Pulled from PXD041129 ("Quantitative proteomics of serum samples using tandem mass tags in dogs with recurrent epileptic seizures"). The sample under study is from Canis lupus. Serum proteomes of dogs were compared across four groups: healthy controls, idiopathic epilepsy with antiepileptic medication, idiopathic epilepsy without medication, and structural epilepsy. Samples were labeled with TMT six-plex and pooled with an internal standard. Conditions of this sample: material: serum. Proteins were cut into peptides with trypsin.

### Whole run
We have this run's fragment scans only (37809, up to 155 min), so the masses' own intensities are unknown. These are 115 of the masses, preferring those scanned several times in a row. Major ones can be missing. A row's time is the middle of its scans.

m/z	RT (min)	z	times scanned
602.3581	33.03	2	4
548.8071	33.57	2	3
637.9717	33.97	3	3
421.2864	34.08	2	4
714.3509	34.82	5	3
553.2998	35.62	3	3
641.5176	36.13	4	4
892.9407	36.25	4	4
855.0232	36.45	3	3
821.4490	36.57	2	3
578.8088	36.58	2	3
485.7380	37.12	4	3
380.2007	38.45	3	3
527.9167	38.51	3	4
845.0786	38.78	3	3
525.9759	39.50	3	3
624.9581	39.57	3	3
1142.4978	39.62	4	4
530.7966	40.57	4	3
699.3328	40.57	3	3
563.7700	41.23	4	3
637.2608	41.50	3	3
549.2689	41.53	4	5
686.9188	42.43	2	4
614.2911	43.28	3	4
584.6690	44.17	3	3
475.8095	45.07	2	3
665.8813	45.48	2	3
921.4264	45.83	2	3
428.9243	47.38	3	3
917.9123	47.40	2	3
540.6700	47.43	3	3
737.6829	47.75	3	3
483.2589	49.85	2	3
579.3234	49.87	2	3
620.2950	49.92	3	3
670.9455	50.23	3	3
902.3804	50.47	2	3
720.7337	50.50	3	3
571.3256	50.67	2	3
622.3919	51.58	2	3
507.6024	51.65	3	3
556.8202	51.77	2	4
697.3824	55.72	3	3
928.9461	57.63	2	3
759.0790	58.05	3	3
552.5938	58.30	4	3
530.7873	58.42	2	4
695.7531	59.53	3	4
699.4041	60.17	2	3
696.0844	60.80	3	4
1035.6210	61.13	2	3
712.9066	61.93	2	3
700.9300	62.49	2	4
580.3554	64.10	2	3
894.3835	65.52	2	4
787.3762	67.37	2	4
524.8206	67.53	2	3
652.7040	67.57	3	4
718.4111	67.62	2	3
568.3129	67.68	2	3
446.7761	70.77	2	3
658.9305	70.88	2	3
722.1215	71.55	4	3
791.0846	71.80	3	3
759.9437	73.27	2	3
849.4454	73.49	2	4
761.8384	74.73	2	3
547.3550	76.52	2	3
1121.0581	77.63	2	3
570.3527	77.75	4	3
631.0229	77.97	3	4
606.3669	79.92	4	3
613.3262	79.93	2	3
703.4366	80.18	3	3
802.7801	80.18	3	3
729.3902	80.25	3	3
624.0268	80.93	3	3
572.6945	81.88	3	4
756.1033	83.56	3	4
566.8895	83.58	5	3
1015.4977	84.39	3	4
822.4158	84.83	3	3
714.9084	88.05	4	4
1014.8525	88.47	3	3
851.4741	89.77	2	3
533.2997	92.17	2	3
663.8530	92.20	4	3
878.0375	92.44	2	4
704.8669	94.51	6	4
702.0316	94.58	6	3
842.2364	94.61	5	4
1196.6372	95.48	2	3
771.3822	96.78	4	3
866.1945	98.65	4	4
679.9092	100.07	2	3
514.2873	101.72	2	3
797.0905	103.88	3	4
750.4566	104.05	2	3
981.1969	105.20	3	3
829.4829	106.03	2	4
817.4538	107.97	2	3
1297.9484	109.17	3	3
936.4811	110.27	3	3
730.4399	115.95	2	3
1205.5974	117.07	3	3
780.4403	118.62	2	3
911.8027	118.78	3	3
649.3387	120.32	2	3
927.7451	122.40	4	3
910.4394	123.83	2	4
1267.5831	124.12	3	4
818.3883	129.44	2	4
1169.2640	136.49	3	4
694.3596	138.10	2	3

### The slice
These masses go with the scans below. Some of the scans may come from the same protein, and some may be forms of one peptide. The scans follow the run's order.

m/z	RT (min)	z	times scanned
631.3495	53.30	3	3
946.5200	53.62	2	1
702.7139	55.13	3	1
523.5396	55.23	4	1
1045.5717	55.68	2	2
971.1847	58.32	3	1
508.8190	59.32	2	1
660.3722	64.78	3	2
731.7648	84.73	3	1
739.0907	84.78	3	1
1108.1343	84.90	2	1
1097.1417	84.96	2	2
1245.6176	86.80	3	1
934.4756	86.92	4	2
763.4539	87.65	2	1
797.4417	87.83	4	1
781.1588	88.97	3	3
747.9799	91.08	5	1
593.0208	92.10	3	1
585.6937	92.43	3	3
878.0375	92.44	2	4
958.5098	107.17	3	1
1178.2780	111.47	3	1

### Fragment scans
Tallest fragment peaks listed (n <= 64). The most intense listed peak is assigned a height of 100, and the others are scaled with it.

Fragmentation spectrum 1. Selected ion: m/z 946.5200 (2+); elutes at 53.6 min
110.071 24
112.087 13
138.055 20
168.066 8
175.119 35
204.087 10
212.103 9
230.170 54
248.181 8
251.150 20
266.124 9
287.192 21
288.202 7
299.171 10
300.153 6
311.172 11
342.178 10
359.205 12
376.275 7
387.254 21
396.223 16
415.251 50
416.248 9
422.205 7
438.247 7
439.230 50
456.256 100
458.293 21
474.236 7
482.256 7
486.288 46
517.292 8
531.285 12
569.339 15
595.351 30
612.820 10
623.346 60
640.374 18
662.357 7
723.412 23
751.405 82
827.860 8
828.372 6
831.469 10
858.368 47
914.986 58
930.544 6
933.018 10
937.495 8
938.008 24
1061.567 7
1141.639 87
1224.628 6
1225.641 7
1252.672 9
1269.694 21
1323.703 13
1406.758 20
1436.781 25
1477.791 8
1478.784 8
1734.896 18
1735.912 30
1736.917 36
Likeliest peptide: (+229.16)-GQAHQPNVYVLPPSR (99%)
Protein: Ig-like domain-containing protein (A0A8I3P2N6)
What each peak is: 110.07 is imm(H); 112.09 is imm(R-17); 175.12 is y1; 212.10 is int. PN; 230.17 is whole tag; 266.12 is int. HQ; 287.19 is b1; 311.17 is int. PNV; 342.18 is y3-17; 359.21 is y3; 387.25 is a2; 415.25 is b2; 438.25 is y4-18; 439.23 is y4-17; 456.26 is y4; 458.29 is a3; 474.24 is int. PNVY; 486.29 is b3; 531.29 is b8^2; 569.34 is y5; 595.35 is a4; 612.82 is b9^2; 623.35 is b4; 662.36 is b10^2; 723.41 is a5; 751.41 is b5; 831.47 is y7; 930.54 is y8; 938.01 is precursor-17^2; 1061.57 is b8; 1141.64 is y10; 1224.63 is b9; 1225.64 is b9+i; 1252.67 is y11-17; 1269.69 is y11; 1323.70 is b10; 1406.76 is y12; 1436.78 is b11; 1477.79 is y13; 1478.78 is y13+i

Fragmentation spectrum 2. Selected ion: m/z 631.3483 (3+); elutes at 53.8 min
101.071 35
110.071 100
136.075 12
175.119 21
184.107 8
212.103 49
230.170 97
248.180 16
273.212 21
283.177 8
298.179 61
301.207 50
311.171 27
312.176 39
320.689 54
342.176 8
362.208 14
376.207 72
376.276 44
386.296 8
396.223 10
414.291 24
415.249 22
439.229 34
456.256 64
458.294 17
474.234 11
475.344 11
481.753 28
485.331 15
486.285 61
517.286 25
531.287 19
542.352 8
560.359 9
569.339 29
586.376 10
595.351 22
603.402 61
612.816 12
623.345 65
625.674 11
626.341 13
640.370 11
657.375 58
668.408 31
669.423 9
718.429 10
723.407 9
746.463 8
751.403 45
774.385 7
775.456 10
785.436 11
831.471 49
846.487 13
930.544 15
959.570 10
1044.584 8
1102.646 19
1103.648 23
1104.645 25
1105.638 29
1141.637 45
Same neutral mass as scan 1, at another charge and at about the same time. Recurring here: scan 1's b8^2, b9^2, y1, y4, y5, y7, y8 and y10.
Likeliest peptide: (+229.16)-GQAHQPNVYVLPPSR (99%)
Protein: Ig-like domain-containing protein (A0A8I3P2N6)
What each peak is: 101.07 is imm(Q); 110.07 is imm(H); 136.08 is imm(Y); 175.12 is y1; 184.11 is int. PN-28; 212.10 is int. PN; 230.17 is whole tag; 311.17 is int. PNV; 312.18 is b4^2; 342.18 is y3-17; 362.21 is int. VYV; 376.21 is b5^2; 415.25 is b2; 439.23 is y4-17; 456.26 is y4; 458.29 is a3; 474.23 is int. PNVY; 481.75 is b7^2; 486.29 is b3; 531.29 is b8^2; 569.34 is y5; 595.35 is a4; 612.82 is b9^2; 623.35 is b4; 625.67 is precursor-17^3; 626.34 is y11-18^2; 668.41 is y6; 723.41 is a5; 751.40 is b5; 831.47 is y7; 930.54 is y8; 1044.58 is y9; 1141.64 is y10

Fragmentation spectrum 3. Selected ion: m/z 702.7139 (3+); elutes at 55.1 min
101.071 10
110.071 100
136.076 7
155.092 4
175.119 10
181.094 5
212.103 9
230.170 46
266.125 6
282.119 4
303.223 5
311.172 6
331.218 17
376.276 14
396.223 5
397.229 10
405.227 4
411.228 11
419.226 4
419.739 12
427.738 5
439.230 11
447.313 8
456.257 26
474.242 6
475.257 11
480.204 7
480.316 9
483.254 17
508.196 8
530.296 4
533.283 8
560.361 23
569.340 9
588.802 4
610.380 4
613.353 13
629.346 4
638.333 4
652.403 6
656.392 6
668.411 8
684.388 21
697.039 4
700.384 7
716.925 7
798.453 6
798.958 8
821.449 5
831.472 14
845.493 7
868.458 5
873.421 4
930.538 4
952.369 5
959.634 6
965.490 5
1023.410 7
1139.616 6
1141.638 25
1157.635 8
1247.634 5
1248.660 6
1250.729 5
Likeliest peptide: (+229.16)-TP(+15.99)GQAHQPNVYVLPPSR (20%) or (+229.16)-TPGQAH(+15.99)QPNVYVLPPSR (20%) or (+229.16)-TPGQAHQP(+15.99)NVYVLPPSR (15%) or something unlisted (45%)
Protein: Ig-like domain-containing protein (A0A8I3P2N6), if the peptide is right
What each peak is (first sequence): 101.07 is imm(Q); 110.07 is imm(H); 136.08 is imm(Y); 175.12 is y1; 212.10 is int. PN; 230.17 is whole tag; 266.13 is int. HQ; 303.22 is a1; 311.17 is int. PNV; 331.22 is b1; 419.23 is b6^2; 439.23 is y4-17; 456.26 is y4; 483.25 is b7^2; 569.34 is y5; 588.80 is b9^2; 629.35 is b4; 638.33 is b10^2; 668.41 is y6; 697.04 is precursor-17^3; 700.38 is b5; 831.47 is y7; 930.54 is y8; 1141.64 is y10

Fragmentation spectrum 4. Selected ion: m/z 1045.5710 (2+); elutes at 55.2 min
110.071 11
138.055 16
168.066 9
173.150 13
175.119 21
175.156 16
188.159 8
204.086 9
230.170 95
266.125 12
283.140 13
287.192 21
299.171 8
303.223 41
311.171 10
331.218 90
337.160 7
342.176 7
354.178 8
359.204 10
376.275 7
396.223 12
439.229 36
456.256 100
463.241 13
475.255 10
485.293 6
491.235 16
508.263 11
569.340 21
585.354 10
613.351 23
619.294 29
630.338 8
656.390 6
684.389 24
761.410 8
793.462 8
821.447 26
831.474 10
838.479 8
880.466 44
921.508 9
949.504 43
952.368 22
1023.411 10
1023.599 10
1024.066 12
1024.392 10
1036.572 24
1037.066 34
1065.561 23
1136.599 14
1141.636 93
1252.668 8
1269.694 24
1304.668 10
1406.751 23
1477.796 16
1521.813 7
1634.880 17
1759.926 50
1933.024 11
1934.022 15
Compared with scan 1, the neutral mass is about 198.10 Da heavier. The peaks in common include that scan's y3, y4, y5, y7, y10, y11, y12 and y13. Moved by the same mass: scan 1's b1 to 485.29 (b3 here), b2 to 613.35 (b4 here), b3 to 684.39 (b5 here), b4 to 821.45 (b6 here), b5 to 949.50 (b7 here).
Likeliest peptide: (+229.16)-TPGQAHQPNVYVLPPSR (99%)
Protein: Ig-like domain-containing protein (A0A8I3P2N6)
What each peak is: 110.07 is imm(H); 175.12 is y1; 230.17 is whole tag; 266.13 is int. HQ; 283.14 is int. PGQ; 303.22 is a1; 311.17 is int. PNV; 331.22 is b1; 337.16 is int. QAH; 342.18 is y3-17; 354.18 is int. PGQA; 359.20 is y3; 439.23 is y4-17; 456.26 is y4; 485.29 is b3; 491.24 is int. PGQAH; 569.34 is y5; 585.35 is a4; 613.35 is b4; 619.29 is int. PGQAHQ; 630.34 is b10^2; 656.39 is a5; 684.39 is b5; 761.41 is b12^2; 821.45 is b6; 831.47 is y7; 880.47 is y16^2; 921.51 is a7; 949.50 is b7; 1036.57 is precursor-18^2; 1037.07 is precursor-17^2; 1141.64 is y10; 1252.67 is y11-17; 1269.69 is y11; 1406.75 is y12; 1477.80 is y13; 1521.81 is b12; 1634.88 is b13; 1759.93 is y16

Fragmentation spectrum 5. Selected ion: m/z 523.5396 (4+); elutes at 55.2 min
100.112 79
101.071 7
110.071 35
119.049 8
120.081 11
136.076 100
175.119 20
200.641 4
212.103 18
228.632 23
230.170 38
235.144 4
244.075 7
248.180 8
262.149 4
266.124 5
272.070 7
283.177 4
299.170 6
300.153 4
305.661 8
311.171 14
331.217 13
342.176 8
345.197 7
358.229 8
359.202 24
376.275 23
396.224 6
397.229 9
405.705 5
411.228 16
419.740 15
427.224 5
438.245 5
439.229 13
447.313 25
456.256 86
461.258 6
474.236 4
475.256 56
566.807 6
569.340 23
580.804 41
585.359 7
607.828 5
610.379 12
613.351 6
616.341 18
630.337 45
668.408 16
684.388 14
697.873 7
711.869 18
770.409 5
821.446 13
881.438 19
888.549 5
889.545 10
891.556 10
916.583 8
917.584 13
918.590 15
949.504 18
Likeliest peptide: (+229.16)-TPGQAHQPNVYVLPPSR as its M+1 isotope (99%)
Protein: Ig-like domain-containing protein (A0A8I3P2N6)
What each peak is: 101.07 is imm(Q); 110.07 is imm(H); 136.08 is imm(Y); 175.12 is y1; 212.10 is int. PN; 228.63 is y4^2; 230.17 is whole tag; 262.15 is y2; 266.12 is int. HQ; 311.17 is int. PNV; 331.22 is b1; 342.18 is y3-17; 359.20 is y3; 411.23 is b6^2; 438.25 is y4-18; 439.23 is y4-17; 456.26 is y4; 474.24 is int. PNVY; 475.26 is b7^2; 569.34 is y5; 580.80 is b9^2; 585.36 is a4; 613.35 is b4; 630.34 is b10^2; 668.41 is y6; 684.39 is b5; 711.87 is b11^2; 821.45 is b6; 949.50 is b7

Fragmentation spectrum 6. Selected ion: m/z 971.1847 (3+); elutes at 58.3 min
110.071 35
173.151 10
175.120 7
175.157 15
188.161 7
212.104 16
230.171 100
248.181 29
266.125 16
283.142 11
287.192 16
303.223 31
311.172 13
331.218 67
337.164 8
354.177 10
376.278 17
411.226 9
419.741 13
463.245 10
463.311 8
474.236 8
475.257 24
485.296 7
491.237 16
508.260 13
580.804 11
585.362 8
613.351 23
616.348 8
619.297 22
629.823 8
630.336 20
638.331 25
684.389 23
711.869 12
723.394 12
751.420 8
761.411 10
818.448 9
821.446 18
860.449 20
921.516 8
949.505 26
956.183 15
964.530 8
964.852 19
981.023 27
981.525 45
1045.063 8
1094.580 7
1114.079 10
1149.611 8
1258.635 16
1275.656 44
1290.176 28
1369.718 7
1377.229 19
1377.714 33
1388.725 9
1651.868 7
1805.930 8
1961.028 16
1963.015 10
Likeliest peptide: (+229.16)-TPGQAHQPNVYVLPPSRDEMSK(+229.16) as its M+2 isotope (99%)
Protein: Ig-like domain-containing protein (A0A8I3P2N6)
What each peak is: 110.07 is imm(H); 212.10 is int. PN; 230.17 is whole tag; 266.13 is int. HQ; 283.14 is int. PGQ; 303.22 is a1; 311.17 is int. PNV; 331.22 is b1; 337.16 is int. QAH; 354.18 is int. PGQA; 376.28 is y1; 411.23 is b6^2; 463.31 is y2; 474.24 is int. PNVY; 475.26 is b7^2; 485.30 is b3; 491.24 is int. PGQAH; 580.80 is b9^2; 613.35 is b4; 619.30 is int. PGQAHQ; 629.82 is y9-17^2; 630.34 is b10^2; 638.33 is y9^2; 684.39 is b5; 711.87 is b11^2; 723.39 is y4; 761.41 is b12^2; 821.45 is b6; 860.45 is y21^3; 921.52 is a7; 949.51 is b7; 964.53 is precursor-18^3; 964.85 is precursor-17^3; 981.02 is y15^2; 981.53 is y15^2+i; 1045.06 is y16^2; 1149.61 is b19-18^2; 1258.64 is y9-17; 1275.66 is y9; 1290.18 is y21^2; 1388.73 is y10; 1961.03 is y15

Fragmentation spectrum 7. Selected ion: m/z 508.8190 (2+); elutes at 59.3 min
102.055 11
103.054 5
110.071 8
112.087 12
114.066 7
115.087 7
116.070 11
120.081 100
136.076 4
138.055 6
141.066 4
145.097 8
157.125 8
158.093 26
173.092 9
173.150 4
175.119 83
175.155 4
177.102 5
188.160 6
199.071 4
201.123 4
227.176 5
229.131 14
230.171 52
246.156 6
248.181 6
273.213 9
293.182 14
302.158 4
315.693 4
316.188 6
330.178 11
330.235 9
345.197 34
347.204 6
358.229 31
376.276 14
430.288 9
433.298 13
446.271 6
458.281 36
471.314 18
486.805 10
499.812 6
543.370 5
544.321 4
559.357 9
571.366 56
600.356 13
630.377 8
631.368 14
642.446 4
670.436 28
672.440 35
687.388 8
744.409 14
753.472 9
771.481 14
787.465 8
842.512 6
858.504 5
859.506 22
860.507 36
Likeliest peptide: (+229.16)-DILVTAR (99%)
Protein: Ig-like domain-containing protein (A0A8I3P2N6)
What each peak is: 112.09 is imm(R-17); 145.10 is int. TA-28; 158.09 is y1-17; 173.09 is int. TA; 175.12 is y1; 201.12 is int. VT; 227.18 is int. IL; 229.13 is y2-17; 230.17 is whole tag; 246.16 is y2; 330.18 is y3-17; 345.20 is b1; 347.20 is y3; 430.29 is a2; 446.27 is y4; 458.28 is b2; 499.81 is precursor-18^2; 543.37 is a3; 559.36 is y5; 571.37 is b3; 670.44 is b4; 672.44 is y6; 753.47 is b5-18; 771.48 is b5; 842.51 is b6

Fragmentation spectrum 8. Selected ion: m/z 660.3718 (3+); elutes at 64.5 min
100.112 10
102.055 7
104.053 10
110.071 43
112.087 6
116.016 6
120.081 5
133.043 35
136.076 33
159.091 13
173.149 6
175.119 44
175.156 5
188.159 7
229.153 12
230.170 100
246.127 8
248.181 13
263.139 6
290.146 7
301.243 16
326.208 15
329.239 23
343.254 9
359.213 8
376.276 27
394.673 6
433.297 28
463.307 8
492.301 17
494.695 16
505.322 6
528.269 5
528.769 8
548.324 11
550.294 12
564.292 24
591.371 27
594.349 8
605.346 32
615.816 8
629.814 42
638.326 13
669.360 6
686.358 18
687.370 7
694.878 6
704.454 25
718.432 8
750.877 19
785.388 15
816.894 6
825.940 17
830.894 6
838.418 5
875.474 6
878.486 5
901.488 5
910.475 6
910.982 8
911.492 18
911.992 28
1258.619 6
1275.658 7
Likeliest peptide: (+229.16)-VYVLPPSRDEMSK(+229.16) (99%)
Protein: Ig-like domain-containing protein (A0A8I3P2N6)
What each peak is: 102.06 is imm(E); 104.05 is imm(M); 112.09 is imm(R-17); 136.08 is imm(Y); 230.17 is whole tag; 301.24 is a1; 329.24 is b1; 376.28 is y1; 463.31 is y2; 492.30 is b2; 591.37 is b3; 594.35 is y3; 629.81 is y9-17^2; 638.33 is y9^2; 686.36 is y10-17^2; 694.88 is y10^2; 704.45 is b4; 825.94 is y12^2; 838.42 is y5; 1258.62 is y9-17; 1275.66 is y9

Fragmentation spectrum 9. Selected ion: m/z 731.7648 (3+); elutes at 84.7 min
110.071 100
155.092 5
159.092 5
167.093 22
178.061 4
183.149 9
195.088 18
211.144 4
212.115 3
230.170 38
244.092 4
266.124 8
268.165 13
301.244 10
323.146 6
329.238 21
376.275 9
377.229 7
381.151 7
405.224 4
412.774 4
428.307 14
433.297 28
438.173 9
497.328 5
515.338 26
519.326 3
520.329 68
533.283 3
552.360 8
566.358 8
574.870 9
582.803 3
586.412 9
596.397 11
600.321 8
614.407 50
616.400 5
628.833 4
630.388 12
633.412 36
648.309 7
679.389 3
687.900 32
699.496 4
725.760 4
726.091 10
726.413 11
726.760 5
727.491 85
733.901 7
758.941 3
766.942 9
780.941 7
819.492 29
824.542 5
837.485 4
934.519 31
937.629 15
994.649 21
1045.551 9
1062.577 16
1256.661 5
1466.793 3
Likeliest peptide: (+229.16)-VVSVLPIGHQDWLSGK(+229.16) (99%)
Protein: Ig-like domain-containing protein (A0A8I3P2N6)
What each peak is: 110.07 is imm(H); 159.09 is imm(W); 167.09 is int. GH-28; 183.15 is int. LP-28; 195.09 is int. GH; 211.14 is int. LP; 230.17 is whole tag; 244.09 is int. QD; 266.12 is int. HQ; 268.17 is int. PIG; 301.24 is a1; 323.15 is int. GHQ; 329.24 is b1; 376.28 is y1; 381.15 is int. HQD; 405.22 is int. PIGH; 428.31 is b2; 433.30 is y2; 438.17 is int. GHQD; 497.33 is b3-18; 515.34 is b3; 520.33 is y3; 533.28 is int. PIGHQ; 566.36 is b9^2; 586.41 is a4; 596.40 is b4-18; 600.32 is y8^2; 614.41 is b4; 628.83 is y9^2; 630.39 is b10^2; 633.41 is y4; 648.31 is int. PIGHQD; 679.39 is b11-17^2; 687.90 is b11^2; 699.50 is a5; 725.76 is precursor-18^3; 726.09 is precursor-17^3; 727.49 is b5; 733.90 is y11^2; 780.94 is b12^2; 819.49 is y5; 824.54 is b6; 837.49 is b13^2; 934.52 is y6; 937.63 is b7; 994.65 is b8; 1045.55 is y7-17; 1062.58 is y7; 1256.66 is y9; 1466.79 is y11

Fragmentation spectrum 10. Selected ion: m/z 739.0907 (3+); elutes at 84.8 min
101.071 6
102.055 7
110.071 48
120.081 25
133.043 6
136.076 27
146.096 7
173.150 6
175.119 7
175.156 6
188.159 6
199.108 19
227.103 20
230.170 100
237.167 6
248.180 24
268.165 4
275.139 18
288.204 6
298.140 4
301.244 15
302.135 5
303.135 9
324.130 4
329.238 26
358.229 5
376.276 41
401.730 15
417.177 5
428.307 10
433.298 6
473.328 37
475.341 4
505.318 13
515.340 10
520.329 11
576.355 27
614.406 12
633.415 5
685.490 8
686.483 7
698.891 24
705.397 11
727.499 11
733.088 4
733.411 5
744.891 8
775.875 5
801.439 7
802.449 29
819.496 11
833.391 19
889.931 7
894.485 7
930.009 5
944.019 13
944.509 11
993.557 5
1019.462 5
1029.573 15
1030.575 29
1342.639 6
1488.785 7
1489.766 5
Against scan 9, this peptide measures about 21.98 Da heavier. Shared peaks include scan 9's b2, b3, b4, y1, y2, y3, y4 and y5. Moved by the same mass, divided by the ion's charge: that scan's b11^2 to 698.89, y11 to 1488.79, y11^2 to 744.89.
Likeliest peptide: (+229.16)-VVSVLPIGHQDWLSGK(+229.16), carrying a sodium ion in place of a proton (+21.982 Da) at an undetermined site (90%)
Protein: Ig-like domain-containing protein (A0A8I3P2N6)
What each peak is: 101.07 is imm(Q); 110.07 is imm(H); 230.17 is whole tag; 268.17 is int. PIG; 301.24 is a1; 329.24 is b1; 376.28 is y1; 428.31 is b2; 433.30 is y2; 515.34 is b3; 520.33 is y3; 614.41 is b4; 633.42 is y4; 698.89 is b11^2; 733.09 is precursor-18^3; 733.41 is precursor-17^3; 744.89 is y11^2; 801.44 is y12^2; 819.50 is y5; 894.49 is y14^2; 944.02 is y15^2; 1488.79 is y11

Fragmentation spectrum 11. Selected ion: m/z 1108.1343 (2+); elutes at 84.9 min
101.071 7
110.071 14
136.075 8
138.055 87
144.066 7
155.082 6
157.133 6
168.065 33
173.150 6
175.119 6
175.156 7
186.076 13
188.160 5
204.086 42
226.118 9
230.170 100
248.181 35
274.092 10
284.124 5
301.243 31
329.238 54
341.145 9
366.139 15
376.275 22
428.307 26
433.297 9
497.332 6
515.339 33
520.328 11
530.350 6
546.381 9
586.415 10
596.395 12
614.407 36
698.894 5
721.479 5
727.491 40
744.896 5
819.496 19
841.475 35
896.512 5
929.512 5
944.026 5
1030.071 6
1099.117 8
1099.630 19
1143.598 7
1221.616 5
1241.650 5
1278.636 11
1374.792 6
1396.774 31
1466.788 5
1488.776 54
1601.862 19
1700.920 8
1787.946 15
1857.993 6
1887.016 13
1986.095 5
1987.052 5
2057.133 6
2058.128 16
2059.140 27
Same neutral mass as scan 10, at another charge and at about the same time. The peaks in common include scan 10's b11^2, y1, y2, y3, y5, y11, y11^2 and y15^2.
Likeliest peptide: (+229.16)-VVSVLPIGHQDWLSGK(+229.16) + a sodium ion in place of a proton (+21.982 Da) (site open) (90%)
Protein: Ig-like domain-containing protein (A0A8I3P2N6)
What each peak is: 101.07 is imm(Q); 110.07 is imm(H); 230.17 is whole tag; 301.24 is a1; 329.24 is b1; 376.28 is y1; 428.31 is b2; 433.30 is y2; 497.33 is b3-18; 515.34 is b3; 520.33 is y3; 586.42 is a4; 596.40 is b4-18; 614.41 is b4; 698.89 is b11^2; 727.49 is b5; 744.90 is y11^2; 819.50 is y5; 944.03 is y15^2; 1221.62 is y8; 1278.64 is y9; 1396.77 is b11; 1488.78 is y11; 1601.86 is y12; 1700.92 is y13; 1787.95 is y14; 1887.02 is y15

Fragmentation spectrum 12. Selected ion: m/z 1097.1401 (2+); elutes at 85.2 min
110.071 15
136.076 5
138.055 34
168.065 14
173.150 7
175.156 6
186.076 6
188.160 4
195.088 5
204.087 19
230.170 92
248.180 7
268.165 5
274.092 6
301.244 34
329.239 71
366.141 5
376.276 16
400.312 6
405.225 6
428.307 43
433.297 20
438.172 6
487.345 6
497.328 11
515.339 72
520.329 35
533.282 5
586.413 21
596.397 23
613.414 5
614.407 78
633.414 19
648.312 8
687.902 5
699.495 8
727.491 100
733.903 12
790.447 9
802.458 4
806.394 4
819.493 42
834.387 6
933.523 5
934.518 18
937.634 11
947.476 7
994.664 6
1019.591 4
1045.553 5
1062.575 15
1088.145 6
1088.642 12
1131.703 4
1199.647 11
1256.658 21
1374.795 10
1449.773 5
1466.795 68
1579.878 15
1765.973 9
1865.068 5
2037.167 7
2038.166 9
The same neutral mass as scan 9, at another charge and at about the same time. The peaks in common include scan 9's y3, y4, y5, y6, y7, y9, y11 and y11^2.
Likeliest peptide: (+229.16)-VVSVLPIGHQDWLSGK(+229.16) (99%)
Protein: Ig-like domain-containing protein (A0A8I3P2N6)
What each peak is: 110.07 is imm(H); 195.09 is int. GH; 230.17 is whole tag; 268.17 is int. PIG; 301.24 is a1; 329.24 is b1; 376.28 is y1; 400.31 is a2; 405.23 is int. PIGH; 428.31 is b2; 433.30 is y2; 438.17 is int. GHQD; 487.35 is a3; 497.33 is b3-18; 515.34 is b3; 520.33 is y3; 533.28 is int. PIGHQ; 586.41 is a4; 596.40 is b4-18; 614.41 is b4; 633.41 is y4; 648.31 is int. PIGHQD; 687.90 is b11^2; 699.50 is a5; 727.49 is b5; 733.90 is y11^2; 790.45 is y12^2; 819.49 is y5; 934.52 is y6; 937.63 is b7; 1045.55 is y7-17; 1062.58 is y7; 1088.15 is precursor-18^2; 1088.64 is precursor-18^2+i; 1131.70 is b9; 1199.65 is y8; 1256.66 is y9; 1374.80 is b11; 1449.77 is y11-17; 1466.80 is y11; 1579.88 is y12; 1765.97 is y14

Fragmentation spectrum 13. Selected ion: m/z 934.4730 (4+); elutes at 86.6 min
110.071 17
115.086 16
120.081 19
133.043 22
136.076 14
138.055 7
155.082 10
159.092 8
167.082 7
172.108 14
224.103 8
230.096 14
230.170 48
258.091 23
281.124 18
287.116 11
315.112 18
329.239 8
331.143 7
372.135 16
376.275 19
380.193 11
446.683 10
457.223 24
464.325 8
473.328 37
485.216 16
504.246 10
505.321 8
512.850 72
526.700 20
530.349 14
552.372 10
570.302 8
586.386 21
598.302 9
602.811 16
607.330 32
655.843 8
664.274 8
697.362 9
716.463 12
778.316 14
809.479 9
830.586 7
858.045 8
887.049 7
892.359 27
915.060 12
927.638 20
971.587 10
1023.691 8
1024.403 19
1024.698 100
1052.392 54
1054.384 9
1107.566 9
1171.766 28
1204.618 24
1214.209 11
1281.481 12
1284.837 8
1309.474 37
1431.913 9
Likeliest peptide: (+229.16)-C(+57.02)NC(+57.02)NNC(+57.02)PC(+57.02)PGC(+57.02)GLLGGPSVFIFPPK(+229.16)PK(+229.16) (99%)
Protein: Ig-like domain-containing protein (A0A8I3P2N6)
What each peak is: 120.08 is imm(F); 133.04 is imm(C(cam)); 155.08 is int. PG; 230.10 is int. C(+57.02)P-28; 230.17 is whole tag; 258.09 is int. C(+57.02)P; 315.11 is int. C(+57.02)PG; 331.14 is int. C(+57.02)GL; 372.14 is int. NC(+57.02)P; 376.28 is y1; 464.33 is y4^2; 473.33 is y2; 485.22 is int. PGC(+57.02)GL; 504.25 is b2; 512.85 is y5^2; 552.37 is int. PPK(+229.16); 586.39 is y6^2; 598.30 is int. PGC(+57.02)GLL; 664.27 is b3; 716.46 is y8^2; 778.32 is b4; 809.48 is y19^3; 830.59 is y3; 858.05 is y11^2; 892.36 is b5; 915.06 is y13^2; 927.64 is y4; 1024.40 is a6; 1024.70 is y5; 1052.39 is b6; 1171.77 is y6; 1281.48 is a8; 1284.84 is y7; 1309.47 is b8; 1431.91 is y8

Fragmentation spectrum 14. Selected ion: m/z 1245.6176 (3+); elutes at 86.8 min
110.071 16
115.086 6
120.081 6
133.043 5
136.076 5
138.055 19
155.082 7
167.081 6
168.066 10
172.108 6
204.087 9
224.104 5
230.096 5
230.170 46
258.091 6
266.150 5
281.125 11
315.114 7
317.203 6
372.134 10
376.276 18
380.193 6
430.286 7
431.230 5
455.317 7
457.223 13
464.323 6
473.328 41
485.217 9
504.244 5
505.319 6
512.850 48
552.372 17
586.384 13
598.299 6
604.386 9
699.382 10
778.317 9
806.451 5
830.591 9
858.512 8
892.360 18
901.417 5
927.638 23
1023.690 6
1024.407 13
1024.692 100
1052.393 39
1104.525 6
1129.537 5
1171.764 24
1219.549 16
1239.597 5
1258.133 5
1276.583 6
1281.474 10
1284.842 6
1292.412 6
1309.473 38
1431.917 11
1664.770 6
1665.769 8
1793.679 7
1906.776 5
Same neutral mass as scan 13, in a different charge state and at about the same time. Recurring here: scan 13's y4, y4^2, y5, y5^2, y6, y6^2, y7 and y8.
Likeliest peptide: (+229.16)-C(+57.02)NC(+57.02)NNC(+57.02)PC(+57.02)PGC(+57.02)GLLGGPSVFIFPPK(+229.16)PK(+229.16) (90%)
Protein: Ig-like domain-containing protein (A0A8I3P2N6)
What each peak is: 120.08 is imm(F); 133.04 is imm(C(cam)); 155.08 is int. PG; 230.10 is int. C(+57.02)P-28; 230.17 is whole tag; 258.09 is int. C(+57.02)P; 315.11 is int. C(+57.02)PG; 372.13 is int. NC(+57.02)P; 376.28 is y1; 431.23 is int. PSVF; 455.32 is y2-18; 464.32 is y4^2; 473.33 is y2; 485.22 is int. PGC(+57.02)GL; 504.24 is b2; 512.85 is y5^2; 552.37 is int. PPK(+229.16); 586.38 is y6^2; 598.30 is int. PGC(+57.02)GLL; 778.32 is b4; 830.59 is y3; 892.36 is b5; 927.64 is y4; 1024.69 is y5; 1052.39 is b6; 1171.76 is y6; 1281.47 is a8; 1284.84 is y7; 1309.47 is b8; 1431.92 is y8; 1793.68 is b13; 1906.78 is b14

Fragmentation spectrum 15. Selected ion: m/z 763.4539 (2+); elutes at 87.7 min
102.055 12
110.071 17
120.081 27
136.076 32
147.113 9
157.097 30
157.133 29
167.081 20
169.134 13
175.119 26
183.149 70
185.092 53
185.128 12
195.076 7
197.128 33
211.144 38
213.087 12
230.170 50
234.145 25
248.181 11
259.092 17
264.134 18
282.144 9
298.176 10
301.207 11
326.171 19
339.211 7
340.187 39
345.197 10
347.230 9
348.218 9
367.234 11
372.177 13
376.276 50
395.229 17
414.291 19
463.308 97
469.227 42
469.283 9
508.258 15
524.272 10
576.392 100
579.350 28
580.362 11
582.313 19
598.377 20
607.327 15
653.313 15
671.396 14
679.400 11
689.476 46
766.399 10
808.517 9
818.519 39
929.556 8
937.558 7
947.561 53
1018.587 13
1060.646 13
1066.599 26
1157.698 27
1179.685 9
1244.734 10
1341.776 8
Likeliest peptide: ALPSPIEEIISK(+229.16) (99%)
Protein: Ig-like domain-containing protein (A0A8I3P2N6)
What each peak is: 102.06 is imm(E); 157.13 is a2; 185.13 is b2; 230.17 is whole tag; 264.13 is int. PSP-18; 282.14 is int. PSP; 298.18 is int. LPS; 340.19 is int. PIE; 372.18 is int. IEE; 376.28 is y1; 395.23 is int. LPSP; 463.31 is y2; 469.23 is int. PIEE; 524.27 is int. PSPIE; 576.39 is y3; 579.35 is b6; 582.31 is int. PIEEI; 653.31 is int. PSPIEE; 671.40 is y10^2; 689.48 is y4; 818.52 is y5; 929.56 is y6-18; 947.56 is y6; 1060.65 is y7; 1157.70 is y8; 1244.73 is y9; 1341.78 is y10

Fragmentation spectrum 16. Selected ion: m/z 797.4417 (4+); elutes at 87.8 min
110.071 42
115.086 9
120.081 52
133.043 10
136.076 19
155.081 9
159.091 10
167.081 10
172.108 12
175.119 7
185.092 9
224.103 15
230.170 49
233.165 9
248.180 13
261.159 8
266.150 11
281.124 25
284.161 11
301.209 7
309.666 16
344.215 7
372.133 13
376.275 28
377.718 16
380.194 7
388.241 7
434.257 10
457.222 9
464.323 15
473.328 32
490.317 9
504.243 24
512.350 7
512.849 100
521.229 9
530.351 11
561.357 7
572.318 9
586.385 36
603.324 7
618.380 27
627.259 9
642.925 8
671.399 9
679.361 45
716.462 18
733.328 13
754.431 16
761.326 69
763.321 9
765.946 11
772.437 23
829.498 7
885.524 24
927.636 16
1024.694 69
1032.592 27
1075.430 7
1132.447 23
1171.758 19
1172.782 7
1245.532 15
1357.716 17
Against scan 14, this peptide measures about 548.09 Da lighter. Recurring here: scan 14's y1, y2, y4, y4^2, y5, y5^2, y6 and y6^2.
Likeliest peptide: (+229.16)-NC(+57.02)PC(+57.02)PGC(+57.02)GLLGGPSVFIFPPK(+229.16)PK(+229.16) (90%)
Protein: Ig-like domain-containing protein (A0A8I3P2N6)
What each peak is: 120.08 is imm(F); 133.04 is imm(C(cam)); 155.08 is int. PG; 167.08 is int. PS-18; 185.09 is int. PS; 230.17 is whole tag; 233.17 is int. FI-28; 261.16 is int. FI; 266.15 is int. PSV-18; 284.16 is int. PSV; 344.22 is b1; 372.13 is int. PGC(+57.02)G; 376.28 is y1; 464.32 is y4^2; 473.33 is y2; 504.24 is b2; 512.85 is y5^2; 586.39 is y6^2; 642.93 is y7^2; 716.46 is y8^2; 733.33 is a4; 761.33 is b4; 927.64 is y4; 1024.69 is y5; 1075.43 is b7; 1132.45 is b8; 1171.76 is y6; 1245.53 is b9

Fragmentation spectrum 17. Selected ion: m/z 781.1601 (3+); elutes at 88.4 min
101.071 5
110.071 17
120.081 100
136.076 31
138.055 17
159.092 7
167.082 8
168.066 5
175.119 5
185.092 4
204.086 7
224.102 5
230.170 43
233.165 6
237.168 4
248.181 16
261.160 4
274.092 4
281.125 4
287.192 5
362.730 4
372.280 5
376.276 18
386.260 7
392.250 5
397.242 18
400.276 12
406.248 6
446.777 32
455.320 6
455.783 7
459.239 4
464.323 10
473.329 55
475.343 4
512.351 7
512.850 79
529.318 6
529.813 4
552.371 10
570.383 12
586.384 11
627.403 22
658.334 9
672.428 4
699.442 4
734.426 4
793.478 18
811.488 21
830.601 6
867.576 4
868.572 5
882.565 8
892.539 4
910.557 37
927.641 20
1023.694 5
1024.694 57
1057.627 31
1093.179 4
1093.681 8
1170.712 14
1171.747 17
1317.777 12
Compared with scan 16, this peptide measures about 845.28 Da lighter. The peaks in common include that scan's y1, y2, y4, y4^2, y5, y5^2 and y6^2.
Likeliest peptide: (+229.16)-GLLGGPSVFIFPPK(+229.16)PK(+229.16) (99%)
Protein: Ig-like domain-containing protein (A0A8I3P2N6)
What each peak is: 120.08 is imm(F); 167.08 is int. PS-18; 185.09 is int. PS; 230.17 is whole tag; 233.17 is int. FI-28; 237.17 is y2^2; 261.16 is int. FI; 287.19 is b1; 372.28 is a2; 376.28 is y1; 400.28 is b2; 455.32 is y2-18; 464.32 is y4^2; 473.33 is y2; 512.85 is y5^2; 552.37 is b4-18; 570.38 is b4; 586.38 is y6^2; 627.40 is b5; 699.44 is int. FPPK(+229.16); 793.48 is b7-18; 811.49 is b7; 882.57 is a8; 892.54 is b8-18; 910.56 is b8; 927.64 is y4; 1024.69 is y5; 1057.63 is b9; 1170.71 is b10; 1317.78 is b11

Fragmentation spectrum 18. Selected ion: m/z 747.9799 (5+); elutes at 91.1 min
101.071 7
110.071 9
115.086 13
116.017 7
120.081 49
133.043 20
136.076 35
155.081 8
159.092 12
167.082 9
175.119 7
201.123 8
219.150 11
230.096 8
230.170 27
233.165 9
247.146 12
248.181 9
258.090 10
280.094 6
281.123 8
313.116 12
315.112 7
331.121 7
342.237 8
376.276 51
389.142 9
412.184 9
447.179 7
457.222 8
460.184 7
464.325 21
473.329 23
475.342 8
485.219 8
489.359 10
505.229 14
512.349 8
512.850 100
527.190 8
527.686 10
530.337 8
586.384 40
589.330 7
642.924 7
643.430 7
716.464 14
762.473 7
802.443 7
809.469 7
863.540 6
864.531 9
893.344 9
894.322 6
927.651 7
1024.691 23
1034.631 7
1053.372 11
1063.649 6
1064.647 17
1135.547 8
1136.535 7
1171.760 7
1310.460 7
Relative to scan 13, the neutral mass is about 1.00 Da heavier. Shared peaks include scan 13's y4, y4^2, y5, y5^2, y6, y6^2, y8^2 and y19^3. Moved by the same mass: scan 13's b5 to 893.34, b6 to 1053.37, b8 to 1310.46.
Likeliest peptide: (+229.16)-C(+57.02)N(+0.98)C(+57.02)NNC(+57.02)PC(+57.02)PGC(+57.02)GLLGGPSVFIFPPK(+229.16)PK(+229.16) (85%) or something unlisted (15%)
Protein: Ig-like domain-containing protein (A0A8I3P2N6)
What each peak is: 120.08 is imm(F); 133.04 is imm(C(cam)); 155.08 is int. PG; 219.15 is int. VF-28; 230.10 is int. C(+57.02)P-28; 230.17 is whole tag; 247.15 is int. VF; 258.09 is int. C(+57.02)P; 315.11 is int. C(+57.02)PG; 342.24 is y5^3; 376.28 is y1; 464.33 is y4^2; 473.33 is y2; 485.22 is int. PGC(+57.02)GL; 505.23 is b2; 512.85 is y5^2; 586.38 is y6^2; 642.92 is y7^2; 643.43 is y7^2+i; 716.46 is y8^2; 809.47 is y19^3; 893.34 is b5; 927.65 is y4; 1024.69 is y5; 1053.37 is b6; 1171.76 is y6; 1310.46 is b8

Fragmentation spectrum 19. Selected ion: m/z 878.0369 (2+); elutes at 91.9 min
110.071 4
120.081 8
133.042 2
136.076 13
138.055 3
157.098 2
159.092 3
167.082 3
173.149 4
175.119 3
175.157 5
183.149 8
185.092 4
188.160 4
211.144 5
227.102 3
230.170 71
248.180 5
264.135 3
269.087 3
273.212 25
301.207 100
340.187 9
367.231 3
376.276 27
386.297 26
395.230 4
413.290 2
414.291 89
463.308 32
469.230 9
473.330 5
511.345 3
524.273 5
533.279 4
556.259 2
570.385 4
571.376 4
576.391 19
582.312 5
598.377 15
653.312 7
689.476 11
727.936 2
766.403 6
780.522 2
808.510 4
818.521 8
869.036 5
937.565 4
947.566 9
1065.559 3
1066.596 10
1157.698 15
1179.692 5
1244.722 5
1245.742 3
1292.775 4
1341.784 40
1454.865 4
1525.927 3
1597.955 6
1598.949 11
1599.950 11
Against scan 15, this peptide measures about 229.17 Da heavier. Shared peaks include that scan's y2, y3, y4, y5, y6, y8, y9 and y10. Shifted by that mass: scan 15's b2 to 414.29, b6 to 808.51.
Likeliest peptide: (+229.16)-ALPSPIEEIISK(+229.16) (99%)
Protein: Ig-like domain-containing protein (A0A8I3P2N6)
What each peak is: 157.10 is int. PS-28; 167.08 is int. PS-18; 183.15 is int. LP-28; 185.09 is int. PS; 211.14 is int. LP; 230.17 is whole tag; 273.21 is a1; 301.21 is b1; 340.19 is int. PIE; 376.28 is y1; 386.30 is a2; 395.23 is int. LPSP; 414.29 is b2; 463.31 is y2; 469.23 is int. PIEE; 511.35 is b3; 524.27 is int. PSPIE; 570.39 is a4; 576.39 is y3; 582.31 is int. PIEEI; 598.38 is b4; 653.31 is int. PSPIEE; 689.48 is y4; 727.94 is y11^2; 780.52 is a6; 808.51 is b6; 818.52 is y5; 869.04 is precursor-18^2; 947.57 is y6; 1066.60 is b8; 1157.70 is y8; 1179.69 is b9; 1244.72 is y9; 1292.78 is b10; 1341.78 is y10; 1454.87 is y11

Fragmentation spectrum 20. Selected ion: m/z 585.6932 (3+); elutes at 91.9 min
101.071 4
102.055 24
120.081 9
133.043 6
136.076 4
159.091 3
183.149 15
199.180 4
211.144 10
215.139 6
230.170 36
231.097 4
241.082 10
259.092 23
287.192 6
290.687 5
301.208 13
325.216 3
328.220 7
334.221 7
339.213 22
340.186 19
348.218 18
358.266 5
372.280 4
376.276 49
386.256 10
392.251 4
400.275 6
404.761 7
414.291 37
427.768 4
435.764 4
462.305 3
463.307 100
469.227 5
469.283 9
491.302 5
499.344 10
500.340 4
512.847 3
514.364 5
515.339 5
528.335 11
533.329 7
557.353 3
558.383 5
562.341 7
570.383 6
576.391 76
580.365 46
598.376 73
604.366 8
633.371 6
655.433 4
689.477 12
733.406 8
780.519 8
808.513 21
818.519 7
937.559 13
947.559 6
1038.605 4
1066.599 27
The same neutral mass as scan 19, at another charge and at about the same time. The peaks in common include that scan's b6, b8, y1, y2, y3, y4, y5 and y6.
Likeliest peptide: (+229.16)-ALPSPIEEIISK(+229.16) (99%)
Protein: Ig-like domain-containing protein (A0A8I3P2N6)
What each peak is: 102.06 is imm(E); 183.15 is int. LP-28; 211.14 is int. LP; 230.17 is whole tag; 231.10 is int. EE-28; 241.08 is int. EE-18; 259.09 is int. EE; 301.21 is b1; 340.19 is int. PIE; 358.27 is y1-18; 376.28 is y1; 414.29 is b2; 463.31 is y2; 469.23 is int. PIEE; 558.38 is y3-18; 570.38 is a4; 576.39 is y3; 580.37 is b4-18; 598.38 is b4; 689.48 is y4; 780.52 is a6; 808.51 is b6; 818.52 is y5; 937.56 is b7; 947.56 is y6; 1038.61 is a8; 1066.60 is b8

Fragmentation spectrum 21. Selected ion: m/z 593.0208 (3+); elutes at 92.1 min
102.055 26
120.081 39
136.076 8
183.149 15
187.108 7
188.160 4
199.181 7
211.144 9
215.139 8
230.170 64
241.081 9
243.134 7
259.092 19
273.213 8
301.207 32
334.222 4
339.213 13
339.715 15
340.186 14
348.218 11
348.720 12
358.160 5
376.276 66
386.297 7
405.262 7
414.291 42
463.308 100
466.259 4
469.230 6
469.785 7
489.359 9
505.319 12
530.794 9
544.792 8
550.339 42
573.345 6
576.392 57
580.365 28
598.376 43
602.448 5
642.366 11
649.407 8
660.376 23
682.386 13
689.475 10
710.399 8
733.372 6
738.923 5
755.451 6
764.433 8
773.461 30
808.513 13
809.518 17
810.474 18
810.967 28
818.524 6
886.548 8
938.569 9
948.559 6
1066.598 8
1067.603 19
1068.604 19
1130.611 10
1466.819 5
Relative to scan 19, the neutral mass is about 21.98 Da heavier. Recurring here: scan 19's b2, b4, b6, y1, y2, y3, y4 and y5. Moved by the same mass, divided by the ion's charge: that scan's y11^2 to 738.92.
Likeliest peptide: (+229.16)-ALPSPIEEIISK(+229.16) with a sodium ion in place of a proton (+21.982 Da); the site is not settled (90%)
Protein: Ig-like domain-containing protein (A0A8I3P2N6)
What each peak is: 102.06 is imm(E); 230.17 is whole tag; 273.21 is a1; 301.21 is b1; 376.28 is y1; 386.30 is a2; 414.29 is b2; 463.31 is y2; 576.39 is y3; 580.37 is b4-18; 598.38 is b4; 682.39 is y10^2; 689.48 is y4; 738.92 is y11^2; 808.51 is b6; 818.52 is y5

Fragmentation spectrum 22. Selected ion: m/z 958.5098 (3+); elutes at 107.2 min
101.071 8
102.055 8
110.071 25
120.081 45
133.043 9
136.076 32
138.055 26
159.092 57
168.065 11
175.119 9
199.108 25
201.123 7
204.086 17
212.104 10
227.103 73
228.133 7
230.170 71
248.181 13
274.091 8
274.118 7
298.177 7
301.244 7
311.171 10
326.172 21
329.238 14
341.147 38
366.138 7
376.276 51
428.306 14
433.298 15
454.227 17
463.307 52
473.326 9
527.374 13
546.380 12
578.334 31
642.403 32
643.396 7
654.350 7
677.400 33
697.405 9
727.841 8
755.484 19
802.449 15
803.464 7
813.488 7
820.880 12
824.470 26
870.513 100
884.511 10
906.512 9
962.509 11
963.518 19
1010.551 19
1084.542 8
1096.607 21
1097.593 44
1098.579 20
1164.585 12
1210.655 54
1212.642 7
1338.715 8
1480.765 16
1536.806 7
Likeliest peptide: (+229.16)-VVVDLDPENPEVQISWFVDSK(+229.16) (90%)
Protein: Ig-like domain-containing protein (A0A8I3P2N6)
What each peak is: 101.07 is imm(Q); 102.06 is imm(E); 120.08 is imm(F); 159.09 is imm(W); 199.11 is int. PE-28; 201.12 is int. IS; 212.10 is int. NP; 227.10 is int. PE; 228.13 is int. VQ; 230.17 is whole tag; 274.12 is int. SW; 301.24 is a1; 326.17 is int. LDP; 329.24 is b1; 341.15 is int. PEN; 376.28 is y1; 428.31 is b2; 454.23 is int. PEVQ; 463.31 is y2; 527.37 is b3; 578.33 is y3; 642.40 is b4; 677.40 is y4; 755.48 is b5; 824.47 is y5; 870.51 is b6; 1010.55 is y6; 1096.61 is b8; 1210.66 is b9; 1338.72 is y9

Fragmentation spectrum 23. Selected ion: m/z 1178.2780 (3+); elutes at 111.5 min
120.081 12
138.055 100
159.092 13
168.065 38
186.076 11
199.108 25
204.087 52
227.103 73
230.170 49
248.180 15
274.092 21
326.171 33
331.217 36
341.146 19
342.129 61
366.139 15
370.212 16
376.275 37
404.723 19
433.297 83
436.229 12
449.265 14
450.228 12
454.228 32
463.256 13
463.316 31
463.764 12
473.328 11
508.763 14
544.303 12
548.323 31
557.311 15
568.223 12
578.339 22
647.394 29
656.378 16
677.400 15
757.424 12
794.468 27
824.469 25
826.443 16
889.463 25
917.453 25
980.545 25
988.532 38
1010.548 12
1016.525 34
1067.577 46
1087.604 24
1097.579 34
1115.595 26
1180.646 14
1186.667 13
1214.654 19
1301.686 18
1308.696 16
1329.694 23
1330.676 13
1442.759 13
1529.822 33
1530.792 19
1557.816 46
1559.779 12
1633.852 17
Likeliest peptide: (+229.16)-TPEVTC(+57.02)VVVDLDPEDPEVQISWFVDGK(+229.16) as its M+1 isotope (90%)
Protein: Ig-like domain-containing protein (A0A8I3NT93)
What each peak is: 120.08 is imm(F); 159.09 is imm(W); 230.17 is whole tag; 326.17 is int. PEV; 331.22 is b1; 342.13 is int. DPE; 376.28 is y1; 433.30 is y2; 454.23 is int. PEVQ; 548.32 is y3; 557.31 is b3; 568.22 is int. PEDPE; 647.39 is y4; 656.38 is b4; 757.42 is b5; 794.47 is y5; 889.46 is a6; 917.45 is b6; 980.55 is y6; 988.53 is a7; 1016.53 is b7; 1067.58 is y7; 1087.60 is a8; 1097.58 is b8-18; 1115.60 is b8; 1180.65 is y8; 1186.67 is a9; 1214.65 is b9; 1301.69 is a10; 1308.70 is y9; 1329.69 is b10; 1442.76 is b11; 1557.82 is b12; 1633.85 is y12

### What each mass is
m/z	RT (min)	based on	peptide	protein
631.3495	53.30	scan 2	(+229.16)-GQAHQPNVYVLPPSR	Ig-like domain-containing protein (A0A8I3P2N6)
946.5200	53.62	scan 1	(+229.16)-GQAHQPNVYVLPPSR	Ig-like domain-containing protein (A0A8I3P2N6)
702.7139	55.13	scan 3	(+229.16)-TP(+15.99)GQAHQPNVYVLPPSR (only a guess)	Ig-like domain-containing protein (A0A8I3P2N6), if the peptide is right
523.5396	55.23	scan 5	(+229.16)-TPGQAHQPNVYVLPPSR as its M+1 isotope	Ig-like domain-containing protein (A0A8I3P2N6)
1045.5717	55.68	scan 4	(+229.16)-TPGQAHQPNVYVLPPSR	Ig-like domain-containing protein (A0A8I3P2N6)
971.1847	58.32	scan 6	(+229.16)-TPGQAHQPNVYVLPPSRDEMSK(+229.16) as its M+2 isotope	Ig-like domain-containing protein (A0A8I3P2N6)
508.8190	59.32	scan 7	(+229.16)-DILVTAR	Ig-like domain-containing protein (A0A8I3P2N6)
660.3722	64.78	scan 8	(+229.16)-VYVLPPSRDEMSK(+229.16)	Ig-like domain-containing protein (A0A8I3P2N6)
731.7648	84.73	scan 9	(+229.16)-VVSVLPIGHQDWLSGK(+229.16)	Ig-like domain-containing protein (A0A8I3P2N6)
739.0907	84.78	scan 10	(+229.16)-VVSVLPIGHQDWLSGK(+229.16) plus a sodium ion in place of a proton (+21.982 Da), site not determined	Ig-like domain-containing protein (A0A8I3P2N6)
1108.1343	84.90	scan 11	(+229.16)-VVSVLPIGHQDWLSGK(+229.16) and a sodium ion in place of a proton (+21.982 Da), position not fixed by the fragments	Ig-like domain-containing protein (A0A8I3P2N6)
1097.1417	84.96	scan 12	(+229.16)-VVSVLPIGHQDWLSGK(+229.16)	Ig-like domain-containing protein (A0A8I3P2N6)
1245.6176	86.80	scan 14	(+229.16)-C(+57.02)NC(+57.02)NNC(+57.02)PC(+57.02)PGC(+57.02)GLLGGPSVFIFPPK(+229.16)PK(+229.16)	Ig-like domain-containing protein (A0A8I3P2N6)
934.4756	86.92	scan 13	(+229.16)-C(+57.02)NC(+57.02)NNC(+57.02)PC(+57.02)PGC(+57.02)GLLGGPSVFIFPPK(+229.16)PK(+229.16)	Ig-like domain-containing protein (A0A8I3P2N6)
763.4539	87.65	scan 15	ALPSPIEEIISK(+229.16)	Ig-like domain-containing protein (A0A8I3P2N6)
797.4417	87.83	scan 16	(+229.16)-NC(+57.02)PC(+57.02)PGC(+57.02)GLLGGPSVFIFPPK(+229.16)PK(+229.16)	Ig-like domain-containing protein (A0A8I3P2N6)
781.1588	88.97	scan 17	(+229.16)-GLLGGPSVFIFPPK(+229.16)PK(+229.16)	Ig-like domain-containing protein (A0A8I3P2N6)
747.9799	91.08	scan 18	(+229.16)-C(+57.02)N(+0.98)C(+57.02)NNC(+57.02)PC(+57.02)PGC(+57.02)GLLGGPSVFIFPPK(+229.16)PK(+229.16)	Ig-like domain-containing protein (A0A8I3P2N6)
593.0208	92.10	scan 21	(+229.16)-ALPSPIEEIISK(+229.16) with a sodium ion in place of a proton (+21.982 Da) (unlocalised)	Ig-like domain-containing protein (A0A8I3P2N6)
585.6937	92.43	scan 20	(+229.16)-ALPSPIEEIISK(+229.16)	Ig-like domain-containing protein (A0A8I3P2N6)
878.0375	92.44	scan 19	(+229.16)-ALPSPIEEIISK(+229.16)	Ig-like domain-containing protein (A0A8I3P2N6)
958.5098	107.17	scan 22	(+229.16)-VVVDLDPENPEVQISWFVDSK(+229.16)	Ig-like domain-containing protein (A0A8I3P2N6)
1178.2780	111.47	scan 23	(+229.16)-TPEVTC(+57.02)VVVDLDPEDPEVQISWFVDGK(+229.16) as its M+1 isotope	Ig-like domain-containing protein (A0A8I3NT93)

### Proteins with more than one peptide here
- Scans 1, 2, 4, 5, 6, 7, 8, 9, 10, 11, 12, 13, 14, 15, 16, 17, 18, 19, 20, 21 and 22: 11 peptides of Ig-like domain-containing protein (A0A8I3P2N6). These scans cover residues 245-278, 285-305, 325-340 and 350-383 of its 472 residues. Scan 3 may belong here too.